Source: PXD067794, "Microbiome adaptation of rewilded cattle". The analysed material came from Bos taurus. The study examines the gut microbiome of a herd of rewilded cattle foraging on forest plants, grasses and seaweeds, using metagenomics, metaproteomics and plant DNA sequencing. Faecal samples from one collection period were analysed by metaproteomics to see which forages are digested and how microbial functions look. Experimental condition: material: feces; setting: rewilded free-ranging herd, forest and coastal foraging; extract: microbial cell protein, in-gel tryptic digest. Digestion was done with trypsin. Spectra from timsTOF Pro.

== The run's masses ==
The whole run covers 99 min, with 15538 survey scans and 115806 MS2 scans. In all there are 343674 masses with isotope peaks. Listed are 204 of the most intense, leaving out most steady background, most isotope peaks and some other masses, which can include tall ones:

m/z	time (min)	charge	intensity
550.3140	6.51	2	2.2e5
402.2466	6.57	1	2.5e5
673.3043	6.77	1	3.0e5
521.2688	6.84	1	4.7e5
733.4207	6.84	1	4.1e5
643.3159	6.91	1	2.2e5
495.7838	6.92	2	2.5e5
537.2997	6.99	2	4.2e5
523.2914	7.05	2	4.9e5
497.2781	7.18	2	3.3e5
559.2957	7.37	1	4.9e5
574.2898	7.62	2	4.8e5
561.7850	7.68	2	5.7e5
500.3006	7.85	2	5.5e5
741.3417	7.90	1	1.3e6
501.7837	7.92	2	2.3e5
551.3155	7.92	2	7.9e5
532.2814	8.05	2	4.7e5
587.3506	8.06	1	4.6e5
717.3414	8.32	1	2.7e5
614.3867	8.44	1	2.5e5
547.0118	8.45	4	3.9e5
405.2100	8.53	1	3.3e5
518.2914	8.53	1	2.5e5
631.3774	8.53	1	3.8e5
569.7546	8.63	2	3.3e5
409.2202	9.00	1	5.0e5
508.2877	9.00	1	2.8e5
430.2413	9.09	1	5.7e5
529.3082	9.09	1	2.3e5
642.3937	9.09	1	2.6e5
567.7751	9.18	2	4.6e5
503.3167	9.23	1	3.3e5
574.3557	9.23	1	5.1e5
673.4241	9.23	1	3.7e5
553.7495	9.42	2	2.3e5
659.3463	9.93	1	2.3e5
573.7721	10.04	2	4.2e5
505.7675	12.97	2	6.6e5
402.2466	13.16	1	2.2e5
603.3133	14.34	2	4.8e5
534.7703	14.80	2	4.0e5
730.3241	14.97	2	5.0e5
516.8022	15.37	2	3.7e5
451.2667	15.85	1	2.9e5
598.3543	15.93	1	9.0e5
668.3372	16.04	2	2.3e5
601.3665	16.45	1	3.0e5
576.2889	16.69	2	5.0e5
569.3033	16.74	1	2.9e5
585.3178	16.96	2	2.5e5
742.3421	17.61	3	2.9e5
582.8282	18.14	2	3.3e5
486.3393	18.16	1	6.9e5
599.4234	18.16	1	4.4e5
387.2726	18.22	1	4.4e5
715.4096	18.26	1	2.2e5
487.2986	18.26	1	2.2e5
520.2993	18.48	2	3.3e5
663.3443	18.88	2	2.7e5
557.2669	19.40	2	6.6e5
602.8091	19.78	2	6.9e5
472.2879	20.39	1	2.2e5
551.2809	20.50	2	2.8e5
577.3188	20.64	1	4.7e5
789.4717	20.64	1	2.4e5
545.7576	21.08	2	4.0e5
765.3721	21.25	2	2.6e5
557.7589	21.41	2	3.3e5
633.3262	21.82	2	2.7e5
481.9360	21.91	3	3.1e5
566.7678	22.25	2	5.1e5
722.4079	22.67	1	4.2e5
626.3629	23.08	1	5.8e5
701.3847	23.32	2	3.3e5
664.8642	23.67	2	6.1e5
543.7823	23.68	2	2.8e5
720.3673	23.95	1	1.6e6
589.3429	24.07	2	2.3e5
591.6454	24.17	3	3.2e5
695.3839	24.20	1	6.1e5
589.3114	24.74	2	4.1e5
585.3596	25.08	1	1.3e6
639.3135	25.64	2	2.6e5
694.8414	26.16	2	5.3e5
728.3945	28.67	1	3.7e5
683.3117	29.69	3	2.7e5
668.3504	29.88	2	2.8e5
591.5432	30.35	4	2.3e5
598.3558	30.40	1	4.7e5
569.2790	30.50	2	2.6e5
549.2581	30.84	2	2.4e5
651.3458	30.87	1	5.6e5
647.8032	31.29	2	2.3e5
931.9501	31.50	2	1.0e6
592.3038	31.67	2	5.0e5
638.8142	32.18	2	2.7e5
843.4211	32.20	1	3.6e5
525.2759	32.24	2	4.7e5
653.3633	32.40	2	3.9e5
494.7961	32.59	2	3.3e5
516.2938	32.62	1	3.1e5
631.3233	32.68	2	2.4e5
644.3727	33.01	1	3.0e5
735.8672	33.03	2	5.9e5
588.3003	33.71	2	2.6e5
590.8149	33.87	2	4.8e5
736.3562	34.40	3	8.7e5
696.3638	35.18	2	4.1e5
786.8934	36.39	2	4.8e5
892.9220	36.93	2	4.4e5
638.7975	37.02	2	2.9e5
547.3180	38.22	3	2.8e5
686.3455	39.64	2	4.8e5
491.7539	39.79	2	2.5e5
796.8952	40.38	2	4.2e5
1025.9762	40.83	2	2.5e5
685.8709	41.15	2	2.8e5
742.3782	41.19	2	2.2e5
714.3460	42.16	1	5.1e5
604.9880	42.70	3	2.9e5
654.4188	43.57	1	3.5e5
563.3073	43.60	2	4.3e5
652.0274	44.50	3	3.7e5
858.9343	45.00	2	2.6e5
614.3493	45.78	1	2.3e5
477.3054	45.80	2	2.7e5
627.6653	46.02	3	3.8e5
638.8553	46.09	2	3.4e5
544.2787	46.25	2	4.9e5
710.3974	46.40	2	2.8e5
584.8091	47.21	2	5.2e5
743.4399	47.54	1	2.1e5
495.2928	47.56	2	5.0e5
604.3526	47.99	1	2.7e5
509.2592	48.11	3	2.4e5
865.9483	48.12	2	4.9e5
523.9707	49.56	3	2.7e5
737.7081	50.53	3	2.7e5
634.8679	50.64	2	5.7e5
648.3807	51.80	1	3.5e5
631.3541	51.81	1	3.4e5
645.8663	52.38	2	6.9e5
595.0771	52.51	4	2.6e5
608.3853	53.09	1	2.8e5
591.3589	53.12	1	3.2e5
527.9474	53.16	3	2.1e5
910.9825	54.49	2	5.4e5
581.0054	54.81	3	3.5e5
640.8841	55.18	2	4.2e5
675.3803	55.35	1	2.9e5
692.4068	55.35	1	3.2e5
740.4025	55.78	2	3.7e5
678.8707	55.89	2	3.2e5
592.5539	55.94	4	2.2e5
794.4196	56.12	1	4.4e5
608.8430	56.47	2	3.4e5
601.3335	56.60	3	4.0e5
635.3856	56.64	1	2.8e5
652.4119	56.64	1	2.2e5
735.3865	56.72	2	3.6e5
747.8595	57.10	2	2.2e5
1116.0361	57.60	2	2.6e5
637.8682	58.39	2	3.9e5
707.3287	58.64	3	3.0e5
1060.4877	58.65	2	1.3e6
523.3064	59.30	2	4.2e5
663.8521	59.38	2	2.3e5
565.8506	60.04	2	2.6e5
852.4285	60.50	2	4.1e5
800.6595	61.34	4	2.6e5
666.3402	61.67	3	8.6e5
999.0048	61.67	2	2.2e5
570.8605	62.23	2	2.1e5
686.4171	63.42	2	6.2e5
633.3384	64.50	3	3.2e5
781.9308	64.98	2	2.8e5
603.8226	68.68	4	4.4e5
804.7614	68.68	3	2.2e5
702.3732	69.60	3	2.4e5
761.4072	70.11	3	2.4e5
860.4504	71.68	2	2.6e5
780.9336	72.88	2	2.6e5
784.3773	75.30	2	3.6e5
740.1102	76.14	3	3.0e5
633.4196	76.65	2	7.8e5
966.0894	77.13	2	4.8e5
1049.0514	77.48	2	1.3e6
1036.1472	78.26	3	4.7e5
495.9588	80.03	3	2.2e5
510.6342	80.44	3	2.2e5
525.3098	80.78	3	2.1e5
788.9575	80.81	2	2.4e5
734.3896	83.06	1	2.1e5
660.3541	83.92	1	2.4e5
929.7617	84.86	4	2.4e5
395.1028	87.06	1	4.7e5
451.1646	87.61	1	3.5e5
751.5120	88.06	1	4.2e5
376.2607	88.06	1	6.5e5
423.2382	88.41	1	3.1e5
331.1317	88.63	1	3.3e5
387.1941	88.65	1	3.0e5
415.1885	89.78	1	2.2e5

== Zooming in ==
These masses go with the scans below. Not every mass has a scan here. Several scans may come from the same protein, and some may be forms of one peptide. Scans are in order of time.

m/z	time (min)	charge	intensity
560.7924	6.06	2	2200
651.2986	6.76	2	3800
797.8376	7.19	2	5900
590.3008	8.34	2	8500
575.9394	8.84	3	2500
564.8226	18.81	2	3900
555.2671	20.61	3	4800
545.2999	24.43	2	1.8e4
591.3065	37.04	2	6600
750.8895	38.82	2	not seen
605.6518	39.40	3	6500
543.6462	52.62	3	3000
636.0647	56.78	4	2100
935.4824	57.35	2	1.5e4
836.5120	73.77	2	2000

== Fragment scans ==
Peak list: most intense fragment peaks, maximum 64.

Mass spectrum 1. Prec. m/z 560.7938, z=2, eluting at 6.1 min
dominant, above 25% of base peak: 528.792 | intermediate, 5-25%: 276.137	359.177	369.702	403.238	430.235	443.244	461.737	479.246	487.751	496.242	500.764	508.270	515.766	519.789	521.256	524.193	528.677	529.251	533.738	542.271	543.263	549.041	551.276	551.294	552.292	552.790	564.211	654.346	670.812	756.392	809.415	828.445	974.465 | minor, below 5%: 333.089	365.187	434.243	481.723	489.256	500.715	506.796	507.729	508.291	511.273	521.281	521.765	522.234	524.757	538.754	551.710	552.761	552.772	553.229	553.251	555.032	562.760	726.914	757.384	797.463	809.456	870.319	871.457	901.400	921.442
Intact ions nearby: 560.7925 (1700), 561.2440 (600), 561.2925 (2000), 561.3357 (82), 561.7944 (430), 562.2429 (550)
Marked peaks: no assignments
Peptide candidates: unidentified

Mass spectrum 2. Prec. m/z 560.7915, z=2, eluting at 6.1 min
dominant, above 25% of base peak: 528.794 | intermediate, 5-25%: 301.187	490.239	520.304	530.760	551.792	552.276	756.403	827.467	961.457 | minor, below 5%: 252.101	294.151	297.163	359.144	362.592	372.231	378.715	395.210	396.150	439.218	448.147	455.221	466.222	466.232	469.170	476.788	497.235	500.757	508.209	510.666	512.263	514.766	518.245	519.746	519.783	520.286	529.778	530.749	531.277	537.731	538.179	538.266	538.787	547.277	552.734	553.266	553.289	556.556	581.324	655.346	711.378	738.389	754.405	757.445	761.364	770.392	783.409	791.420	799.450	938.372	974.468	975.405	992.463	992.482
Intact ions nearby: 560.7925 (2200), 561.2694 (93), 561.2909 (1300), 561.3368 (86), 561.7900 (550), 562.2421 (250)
Marked peaks: [(528.794, "precursor-CH4SO++"), (551.792, "precursor-H2O++"), (301.187, "y3-CH4SO"), (552.276, "precursor-NH3++"), (756.403, "b6"), (294.151, "y2"), (738.389, "b6-H2O"), (974.468, "b8"), (395.210, "b3-H2O"), (466.232, "y4"), (655.346, "b5")]
Peptide candidates:
  RQQQ(deam)LTAM(ox)K, 10%
  RQ(deam)QQLTAM(ox)K, 10%
  RQQ(deam)QLTAM(ox)K, 10%
Too few site-determining ions to place the modification firmly.
Source protein: Myosin-9 (MYH9, F1MQ37), if the peptide is right

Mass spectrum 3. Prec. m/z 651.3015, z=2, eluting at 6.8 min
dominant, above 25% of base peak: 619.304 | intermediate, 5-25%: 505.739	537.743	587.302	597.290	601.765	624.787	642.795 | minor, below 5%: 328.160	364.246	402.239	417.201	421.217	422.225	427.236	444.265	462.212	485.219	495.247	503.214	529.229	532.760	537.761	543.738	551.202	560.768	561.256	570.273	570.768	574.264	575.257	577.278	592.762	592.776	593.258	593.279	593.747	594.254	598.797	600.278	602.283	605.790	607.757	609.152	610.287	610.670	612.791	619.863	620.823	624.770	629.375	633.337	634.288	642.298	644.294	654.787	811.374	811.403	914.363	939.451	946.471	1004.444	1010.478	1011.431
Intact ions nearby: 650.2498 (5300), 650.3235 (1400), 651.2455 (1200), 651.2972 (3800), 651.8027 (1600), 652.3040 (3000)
Marked peaks: [(619.304, "precursor-CH4SO++"), (537.743, "y8++"), (642.795, "precursor-NH3++"), (505.739, "y8-CH4SO++"), (601.765, "y9++"), (485.219, "y3"), (574.264, "b5"), (642.298, "precursor-H2O++"), (593.258, "y9-NH3++"), (529.229, "y8-NH3++"), (811.374, "y6-CH4SO"), (427.236, "b4"), (592.762, "y9-H2O++"), (1010.478, "y8-CH4SO")]
Peptide candidates:
  VQAQM(ox)KDYM(ox)R, 98%
Source protein: Myosin-9 (MYH9, F1MQ37)

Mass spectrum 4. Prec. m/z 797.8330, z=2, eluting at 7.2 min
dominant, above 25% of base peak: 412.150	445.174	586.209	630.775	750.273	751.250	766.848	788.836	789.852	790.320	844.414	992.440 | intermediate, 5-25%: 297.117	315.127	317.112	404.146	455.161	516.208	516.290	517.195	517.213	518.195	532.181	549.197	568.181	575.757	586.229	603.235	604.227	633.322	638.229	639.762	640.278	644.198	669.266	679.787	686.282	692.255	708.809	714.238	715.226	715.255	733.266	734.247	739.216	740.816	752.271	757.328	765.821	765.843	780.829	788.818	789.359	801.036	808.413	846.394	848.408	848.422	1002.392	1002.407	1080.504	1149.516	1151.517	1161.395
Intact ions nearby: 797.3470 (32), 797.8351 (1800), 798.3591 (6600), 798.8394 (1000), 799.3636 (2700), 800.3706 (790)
Marked peaks: no assignments
Peptide candidates: no reliable match

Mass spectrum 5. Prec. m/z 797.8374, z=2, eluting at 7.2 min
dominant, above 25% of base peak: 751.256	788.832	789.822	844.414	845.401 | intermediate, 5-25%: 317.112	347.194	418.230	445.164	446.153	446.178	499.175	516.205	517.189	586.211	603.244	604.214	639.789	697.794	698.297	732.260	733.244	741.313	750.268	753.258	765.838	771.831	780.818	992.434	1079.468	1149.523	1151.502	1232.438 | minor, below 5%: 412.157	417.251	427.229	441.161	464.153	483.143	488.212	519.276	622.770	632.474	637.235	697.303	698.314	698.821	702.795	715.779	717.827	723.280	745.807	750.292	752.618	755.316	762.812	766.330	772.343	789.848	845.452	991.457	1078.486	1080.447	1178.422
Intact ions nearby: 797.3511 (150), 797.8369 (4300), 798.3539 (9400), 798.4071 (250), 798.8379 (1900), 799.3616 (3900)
Marked peaks: [(845.401, "y8"), (788.832, "precursor-H2O++"), (733.244, "b7-NH3"), (750.268, "b7"), (765.838, "precursor-CH4SO++"), (445.164, "b4"), (1079.468, "y10"), (516.205, "b5"), (603.244, "b6"), (499.175, "b5-NH3"), (418.230, "y4"), (639.789, "y12++"), (347.194, "y3"), (732.260, "b7-H2O"), (992.434, "y9"), (317.112, "b3"), (586.211, "b6-NH3"), (519.276, "y5"), (488.212, "y9-NH3++"), (697.303, "y13++")]
Peptide candidates:
  NSDQASM(ox)PDNTAAQ(deam)K, 95%
Source protein: Myosin-9 (MYH9, F1MQ37)

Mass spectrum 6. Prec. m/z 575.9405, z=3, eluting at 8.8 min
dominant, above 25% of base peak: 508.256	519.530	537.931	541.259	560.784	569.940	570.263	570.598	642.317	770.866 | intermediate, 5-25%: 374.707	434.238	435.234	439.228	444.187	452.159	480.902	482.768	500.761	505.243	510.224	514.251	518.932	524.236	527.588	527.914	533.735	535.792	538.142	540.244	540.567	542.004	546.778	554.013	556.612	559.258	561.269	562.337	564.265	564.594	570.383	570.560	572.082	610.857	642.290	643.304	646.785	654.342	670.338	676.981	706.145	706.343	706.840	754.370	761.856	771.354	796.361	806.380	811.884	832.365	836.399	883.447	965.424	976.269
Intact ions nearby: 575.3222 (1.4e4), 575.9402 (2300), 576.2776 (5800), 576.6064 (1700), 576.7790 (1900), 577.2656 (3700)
Marked peaks: [(570.598, "precursor-NH3+++ isotope"), (570.263, "precursor-NH3+++"), (770.866, "y13++"), (560.784, "y10++"), (569.940, "precursor-H2O+++"), (642.317, "y11++"), (514.251, "y13+++"), (439.228, "y8++"), (646.785, "b11++"), (434.238, "y4"), (706.840, "y12++ isotope"), (761.856, "y13-H2O++"), (806.380, "y14++"), (706.343, "y12++"), (562.337, "y5"), (374.707, "y7++")]
Peptide candidates:
  NAEQYKDQ(deam)ADKASTR, 95%
Source protein: Myosin-9 (MYH9, F1MQ37)

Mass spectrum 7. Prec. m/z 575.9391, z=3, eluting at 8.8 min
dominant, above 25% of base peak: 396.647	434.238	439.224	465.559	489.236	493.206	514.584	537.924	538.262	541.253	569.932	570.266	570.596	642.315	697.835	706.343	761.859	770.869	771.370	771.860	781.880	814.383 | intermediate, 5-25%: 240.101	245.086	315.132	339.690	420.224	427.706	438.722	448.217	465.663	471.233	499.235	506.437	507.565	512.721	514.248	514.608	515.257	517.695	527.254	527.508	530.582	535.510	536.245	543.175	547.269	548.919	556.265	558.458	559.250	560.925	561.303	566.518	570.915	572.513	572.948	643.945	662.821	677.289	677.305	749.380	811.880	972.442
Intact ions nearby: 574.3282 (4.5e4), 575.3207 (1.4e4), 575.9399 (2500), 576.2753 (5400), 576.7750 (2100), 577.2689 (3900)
Same neutral mass and time as scan 6, whose y4, y8++, y11++, y12++, y13++ and y13+++ are here too. So it is probably the same peptide, although on its own this scan gives no match.
Marked peaks: no assignments
Peptide candidates: no peptide assigned

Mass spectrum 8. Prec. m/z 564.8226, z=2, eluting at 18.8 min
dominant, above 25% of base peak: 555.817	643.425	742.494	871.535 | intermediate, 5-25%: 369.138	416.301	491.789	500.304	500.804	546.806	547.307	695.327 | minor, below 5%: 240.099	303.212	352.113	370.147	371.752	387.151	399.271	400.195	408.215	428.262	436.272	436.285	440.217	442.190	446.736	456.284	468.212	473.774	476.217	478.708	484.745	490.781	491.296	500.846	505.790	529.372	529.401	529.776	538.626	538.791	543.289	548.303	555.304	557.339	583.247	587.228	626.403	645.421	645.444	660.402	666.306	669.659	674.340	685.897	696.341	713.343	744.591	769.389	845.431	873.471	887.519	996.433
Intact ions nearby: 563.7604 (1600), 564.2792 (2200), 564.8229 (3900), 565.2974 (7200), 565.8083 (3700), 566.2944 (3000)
Marked peaks: [(555.817, "precursor-H2O++"), (643.425, "y5"), (871.535, "y7"), (742.494, "y6"), (491.789, "y8-NH3++"), (416.301, "y3"), (500.804, "y8++ isotope"), (369.138, "b3-H2O"), (500.304, "y8++"), (695.327, "b6-H2O"), (387.151, "b3"), (491.296, "y8-H2O++"), (529.372, "y4"), (626.403, "y5-NH3"), (468.212, "b4-H2O"), (303.212, "y2"), (399.271, "y3-NH3"), (240.099, "b2-H2O"), (371.752, "y6++"), (583.247, "b5-NH3"), (436.272, "y7++"), (713.343, "b6")]
Peptide candidates:
  EQEVNILKR, 99%
Source protein: Myosin-9 (MYH9, F1MQ37)

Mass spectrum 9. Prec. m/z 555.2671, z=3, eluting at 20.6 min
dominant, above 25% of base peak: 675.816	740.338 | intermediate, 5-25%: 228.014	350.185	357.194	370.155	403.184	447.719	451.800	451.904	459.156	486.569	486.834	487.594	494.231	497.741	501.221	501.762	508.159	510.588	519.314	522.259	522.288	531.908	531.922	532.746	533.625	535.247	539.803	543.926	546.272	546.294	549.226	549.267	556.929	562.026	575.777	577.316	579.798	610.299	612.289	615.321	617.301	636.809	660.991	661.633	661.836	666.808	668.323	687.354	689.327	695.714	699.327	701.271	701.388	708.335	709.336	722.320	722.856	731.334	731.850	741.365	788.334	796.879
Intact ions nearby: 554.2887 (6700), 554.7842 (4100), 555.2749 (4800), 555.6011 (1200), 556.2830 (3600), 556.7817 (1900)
Marked peaks: [(740.338, "y12++"), (675.816, "y11++"), (731.334, "y12-H2O++"), (708.335, "y12-CH4SO++"), (575.777, "y9++"), (546.294, "y4"), (549.267, "precursor-H2O+++"), (796.879, "y13++"), (666.808, "y11-H2O++")]
Peptide candidates:
  ALEEAM(ox)EQ(deam)KAELER, 40%
Source protein: Myosin-9 (MYH9, F1MQ37), if the peptide is right

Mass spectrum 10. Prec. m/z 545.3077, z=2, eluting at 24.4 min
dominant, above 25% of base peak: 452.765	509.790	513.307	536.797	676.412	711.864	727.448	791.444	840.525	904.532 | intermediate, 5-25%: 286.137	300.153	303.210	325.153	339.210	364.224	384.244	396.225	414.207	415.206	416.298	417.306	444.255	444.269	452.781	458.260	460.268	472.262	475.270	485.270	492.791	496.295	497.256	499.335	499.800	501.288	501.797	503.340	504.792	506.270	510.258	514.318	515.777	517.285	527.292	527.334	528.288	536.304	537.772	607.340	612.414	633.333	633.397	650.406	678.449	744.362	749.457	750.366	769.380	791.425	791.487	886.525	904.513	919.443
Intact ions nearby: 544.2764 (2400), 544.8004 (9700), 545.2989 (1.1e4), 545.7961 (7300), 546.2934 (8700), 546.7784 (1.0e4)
Marked peaks: [(513.307, "precursor-CH4SO++"), (791.444, "y6"), (727.448, "y6-CH4SO"), (536.797, "precursor-NH3++"), (509.790, "y8++"), (676.412, "y5"), (904.532, "y7"), (452.765, "y7++"), (840.525, "y7-CH4SO"), (510.258, "b5-NH3"), (396.225, "y6++"), (499.335, "y4-CH4SO"), (769.380, "b7-H2O"), (303.210, "y2"), (364.224, "y6-CH4SO++"), (527.292, "b5"), (886.525, "y7-H2O"), (416.298, "y3"), (444.255, "y7-NH3++"), (536.304, "precursor-H2O++"), (458.260, "b8++")]
Peptide candidates:
  ANLDIM(ox)IKR, 99%
Source protein: Major histocompatibility complex, class II, DR alpha (BOLA-DRA, F6QPB9)

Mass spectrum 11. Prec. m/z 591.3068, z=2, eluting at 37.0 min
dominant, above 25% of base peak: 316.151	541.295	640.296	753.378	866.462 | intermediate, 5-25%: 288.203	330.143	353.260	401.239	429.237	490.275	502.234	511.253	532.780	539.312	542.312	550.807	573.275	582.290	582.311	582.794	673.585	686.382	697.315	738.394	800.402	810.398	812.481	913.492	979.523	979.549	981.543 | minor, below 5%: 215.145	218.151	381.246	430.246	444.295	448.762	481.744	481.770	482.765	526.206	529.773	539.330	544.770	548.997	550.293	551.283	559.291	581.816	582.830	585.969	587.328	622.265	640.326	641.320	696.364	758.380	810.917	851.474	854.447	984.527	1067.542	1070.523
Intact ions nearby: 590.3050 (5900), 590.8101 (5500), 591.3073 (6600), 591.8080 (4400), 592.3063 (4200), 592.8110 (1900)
Marked peaks: [(753.378, "y6"), (866.462, "y7"), (640.296, "y5"), (316.151, "b3"), (429.237, "b4"), (511.253, "y4"), (490.275, "y8++"), (582.794, "precursor-NH3++"), (979.549, "y8"), (401.239, "a4"), (481.770, "y8-NH3++")]
Peptide candidates:
  SDLLLESYNK, 99%
Source protein: Myosin-9 (MYH9, F1MQ37)

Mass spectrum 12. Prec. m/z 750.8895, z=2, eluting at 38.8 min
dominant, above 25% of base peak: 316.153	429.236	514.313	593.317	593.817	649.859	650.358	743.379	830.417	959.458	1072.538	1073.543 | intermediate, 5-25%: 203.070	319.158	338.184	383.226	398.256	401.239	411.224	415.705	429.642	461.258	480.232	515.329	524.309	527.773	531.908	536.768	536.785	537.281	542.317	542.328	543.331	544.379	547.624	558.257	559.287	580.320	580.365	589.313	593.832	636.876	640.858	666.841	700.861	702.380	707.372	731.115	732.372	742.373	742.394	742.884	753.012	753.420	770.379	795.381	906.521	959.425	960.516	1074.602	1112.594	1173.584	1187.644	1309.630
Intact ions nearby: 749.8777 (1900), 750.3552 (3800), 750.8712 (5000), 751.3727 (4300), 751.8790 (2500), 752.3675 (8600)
Relative to scan 11, this peptide measures about 319.17 Da heavier. Shared peaks include scan 11's b3 and b4. Shifted by that mass, divided by the ion's charge: scan 11's y4 to 830.417 (y6 here), y5 to 959.458 (y7 here), y6 to 1072.538 (y8 here), y8++ to 649.859 (y10++ here).
Marked peaks: [(959.458, "y7"), (429.236, "b4"), (830.417, "y6"), (649.859, "y10++"), (593.817, "y9++ isotope"), (593.317, "y9++"), (1072.538, "y8"), (743.379, "y5"), (316.153, "b3"), (480.232, "y7++"), (542.317, "b5"), (524.309, "b5-H2O"), (338.184, "y2"), (742.373, "precursor-NH3++"), (401.239, "a4"), (580.320, "y4"), (1309.630, "b11-NH3"), (203.070, "b2"), (527.773, "y8-H2O++"), (707.372, "y11++"), (640.858, "y10-H2O++"), (415.705, "y6++"), (536.768, "y8++"), (411.224, "b4-H2O")]
Peptide candidates:
  SDLLLESYNKYR, 99%
Source protein: Myosin-9 (MYH9, F1MQ37)

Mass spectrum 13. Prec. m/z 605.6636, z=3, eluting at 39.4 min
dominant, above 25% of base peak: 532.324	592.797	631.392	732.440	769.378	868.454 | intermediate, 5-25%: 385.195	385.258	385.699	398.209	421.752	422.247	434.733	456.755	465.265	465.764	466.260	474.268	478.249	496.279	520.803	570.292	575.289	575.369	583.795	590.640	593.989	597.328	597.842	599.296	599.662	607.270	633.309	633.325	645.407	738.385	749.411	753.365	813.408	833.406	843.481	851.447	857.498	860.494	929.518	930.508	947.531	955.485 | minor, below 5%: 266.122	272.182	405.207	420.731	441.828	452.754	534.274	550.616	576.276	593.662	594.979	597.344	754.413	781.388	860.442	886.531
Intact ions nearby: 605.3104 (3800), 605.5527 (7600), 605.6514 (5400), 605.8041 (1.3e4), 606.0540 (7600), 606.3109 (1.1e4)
Marked peaks: [(532.324, "y4"), (732.440, "y6"), (769.378, "b8"), (631.392, "y5"), (868.454, "b9"), (592.797, "b12++"), (947.531, "y8"), (599.662, "precursor-H2O+++"), (583.795, "b12-H2O++"), (930.508, "y8-NH3"), (478.249, "b10++"), (860.494, "y7"), (434.733, "b9++"), (465.764, "y8-NH3++"), (633.325, "b13-H2O++"), (843.481, "y7-NH3"), (749.411, "y14-H2O++"), (385.258, "y3"), (474.268, "y8++"), (929.518, "y8-H2O"), (465.265, "y8-H2O++"), (597.328, "b6"), (385.195, "b8++"), (955.485, "b10"), (496.279, "b5"), (421.752, "y7-H2O++"), (422.247, "y7-NH3++")]
Peptide candidates:
  NGKPVTDGVSQTVFLPR, 99%
Source protein: Major histocompatibility complex, class II, DR alpha (BOLA-DRA, F6QPB9)

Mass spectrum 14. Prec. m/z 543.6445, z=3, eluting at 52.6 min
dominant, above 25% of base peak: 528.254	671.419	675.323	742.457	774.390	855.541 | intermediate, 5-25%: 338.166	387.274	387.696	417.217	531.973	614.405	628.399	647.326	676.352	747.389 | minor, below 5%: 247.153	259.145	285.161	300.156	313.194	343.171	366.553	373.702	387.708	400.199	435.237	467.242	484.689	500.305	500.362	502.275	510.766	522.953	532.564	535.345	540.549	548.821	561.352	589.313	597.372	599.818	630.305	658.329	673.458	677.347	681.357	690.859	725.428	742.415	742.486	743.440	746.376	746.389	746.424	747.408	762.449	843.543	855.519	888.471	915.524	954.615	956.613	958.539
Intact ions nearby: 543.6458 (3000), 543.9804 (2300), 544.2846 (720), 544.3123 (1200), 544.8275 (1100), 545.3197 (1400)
Marked peaks: no assignments
Peptide candidates: no confident match

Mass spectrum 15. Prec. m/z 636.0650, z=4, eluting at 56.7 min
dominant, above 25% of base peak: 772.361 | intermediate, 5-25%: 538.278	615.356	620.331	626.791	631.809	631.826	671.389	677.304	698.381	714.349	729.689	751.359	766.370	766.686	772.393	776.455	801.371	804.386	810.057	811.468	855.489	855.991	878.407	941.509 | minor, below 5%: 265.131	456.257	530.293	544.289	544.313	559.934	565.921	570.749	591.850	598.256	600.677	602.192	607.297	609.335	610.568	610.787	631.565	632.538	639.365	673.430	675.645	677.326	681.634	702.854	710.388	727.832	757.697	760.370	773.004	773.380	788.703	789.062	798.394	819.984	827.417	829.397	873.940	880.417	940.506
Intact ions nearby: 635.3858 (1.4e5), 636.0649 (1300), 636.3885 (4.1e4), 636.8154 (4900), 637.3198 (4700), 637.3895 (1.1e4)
Marked peaks: [(772.361, "y19+++"), (810.057, "y20+++"), (677.304, "y11++"), (801.371, "y13++"), (878.407, "y7"), (620.331, "y5"), (626.791, "y10++"), (631.809, "precursor-NH3++++"), (811.468, "b7"), (631.565, "precursor-H2O++++"), (727.832, "y12++"), (456.257, "DRIA internal"), (940.506, "b8"), (544.289, "b9++"), (609.335, "b5-H2O")]
Peptide candidates:
  LLEDRIAEFTTNLM(ox)EEEEKSK, 90%
Source protein: Myosin-9 (MYH9, F1MQ37)

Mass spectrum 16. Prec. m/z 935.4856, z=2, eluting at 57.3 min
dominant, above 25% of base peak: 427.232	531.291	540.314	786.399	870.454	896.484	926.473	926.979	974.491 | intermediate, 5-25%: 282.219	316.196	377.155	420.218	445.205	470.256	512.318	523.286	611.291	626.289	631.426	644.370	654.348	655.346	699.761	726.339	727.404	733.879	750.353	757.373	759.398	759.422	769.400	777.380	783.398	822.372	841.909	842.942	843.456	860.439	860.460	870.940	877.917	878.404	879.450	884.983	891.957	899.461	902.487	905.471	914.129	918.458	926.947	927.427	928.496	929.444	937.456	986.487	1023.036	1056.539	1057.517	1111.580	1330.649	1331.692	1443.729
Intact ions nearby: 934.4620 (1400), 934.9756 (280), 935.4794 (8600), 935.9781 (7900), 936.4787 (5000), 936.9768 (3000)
Marked peaks: [(926.979, "precursor-NH3++"), (540.314, "b5"), (926.473, "precursor-H2O++"), (974.491, "y8"), (427.232, "b4"), (896.484, "b8"), (531.291, "y4"), (786.399, "y13++"), (655.346, "b6"), (783.398, "b7"), (1330.649, "y11"), (512.318, "a5"), (860.439, "y7"), (523.286, "b5-NH3"), (842.942, "y14++"), (644.370, "y5"), (759.398, "y6"), (879.450, "b8-NH3"), (1111.580, "b10"), (1443.729, "y12")]
Peptide candidates:
  ANLQIDQLNTDLNLER, 99%
Source protein: Myosin-9 (MYH9, F1MQ37)

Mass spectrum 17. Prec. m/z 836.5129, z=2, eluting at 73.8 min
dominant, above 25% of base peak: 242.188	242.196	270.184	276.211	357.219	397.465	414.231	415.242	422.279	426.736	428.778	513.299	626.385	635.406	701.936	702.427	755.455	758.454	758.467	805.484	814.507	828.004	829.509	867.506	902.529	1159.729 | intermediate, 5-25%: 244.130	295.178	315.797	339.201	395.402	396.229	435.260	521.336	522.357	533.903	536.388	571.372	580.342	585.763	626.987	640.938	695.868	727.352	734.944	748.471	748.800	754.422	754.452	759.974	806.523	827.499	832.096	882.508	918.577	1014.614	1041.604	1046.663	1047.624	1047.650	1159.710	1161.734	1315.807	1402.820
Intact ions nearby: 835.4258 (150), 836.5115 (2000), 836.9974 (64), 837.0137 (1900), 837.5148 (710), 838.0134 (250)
Marked peaks: [(422.279, "y3"), (242.188, "a2"), (414.231, "b4"), (357.219, "b3"), (701.936, "y13++"), (513.299, "b5"), (626.385, "b6"), (270.184, "b2"), (828.004, "precursor-NH3++"), (805.484, "y7"), (758.467, "y14++"), (339.201, "b3-H2O"), (244.130, "SGV internal"), (1315.807, "y12"), (1402.820, "y13"), (748.471, "y6"), (827.499, "precursor-H2O++"), (918.577, "y8"), (521.336, "y4"), (396.229, "b4-H2O"), (1159.710, "y10"), (754.452, "b7")]
Peptide candidates:
  (cam)-VISGVLQLGNIVFKK, 90%
Source protein: Myosin-9 (MYH9, F1MQ37)

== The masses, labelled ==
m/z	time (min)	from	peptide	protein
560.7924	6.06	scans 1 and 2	RQQQ(deam)LTAM(ox)K (only a guess)	MYH9, if the peptide is right
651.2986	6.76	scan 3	VQAQM(ox)KDYM(ox)R	MYH9
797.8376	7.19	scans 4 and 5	NSDQASM(ox)PDNTAAQ(deam)K	MYH9
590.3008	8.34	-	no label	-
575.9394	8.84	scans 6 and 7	NAEQYKDQ(deam)ADKASTR	MYH9
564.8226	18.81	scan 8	EQEVNILKR	MYH9
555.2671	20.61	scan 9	ALEEAM(ox)EQ(deam)KAELER (only a guess)	MYH9, if the peptide is right
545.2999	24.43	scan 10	ANLDIM(ox)IKR	BOLA-DRA
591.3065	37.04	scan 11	SDLLLESYNK	MYH9
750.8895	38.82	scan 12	SDLLLESYNKYR	MYH9
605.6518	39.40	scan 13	NGKPVTDGVSQTVFLPR	BOLA-DRA
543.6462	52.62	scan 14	no label	-
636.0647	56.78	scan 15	LLEDRIAEFTTNLM(ox)EEEEKSK	MYH9
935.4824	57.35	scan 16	ANLQIDQLNTDLNLER	MYH9
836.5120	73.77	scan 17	(cam)-VISGVLQLGNIVFKK	MYH9

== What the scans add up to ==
- Scans 3, 5, 6, 8, 11, 12, 15, 16 and 17: 9 peptides of Myosin-9 (MYH9, F1MQ37). These scans cover residues 290-301, 342-356, 359-373, 996-1016, 1166-1174, 1643-1652, 1755-1770 and 1857-1871 of its 1965 residues. Scans 2 and 9 may belong here too.
- Scans 10 and 13: 2 peptides of Major histocompatibility complex, class II, DR alpha (BOLA-DRA, F6QPB9). These scans cover residues 110-118 and 166-182 of its 271 residues.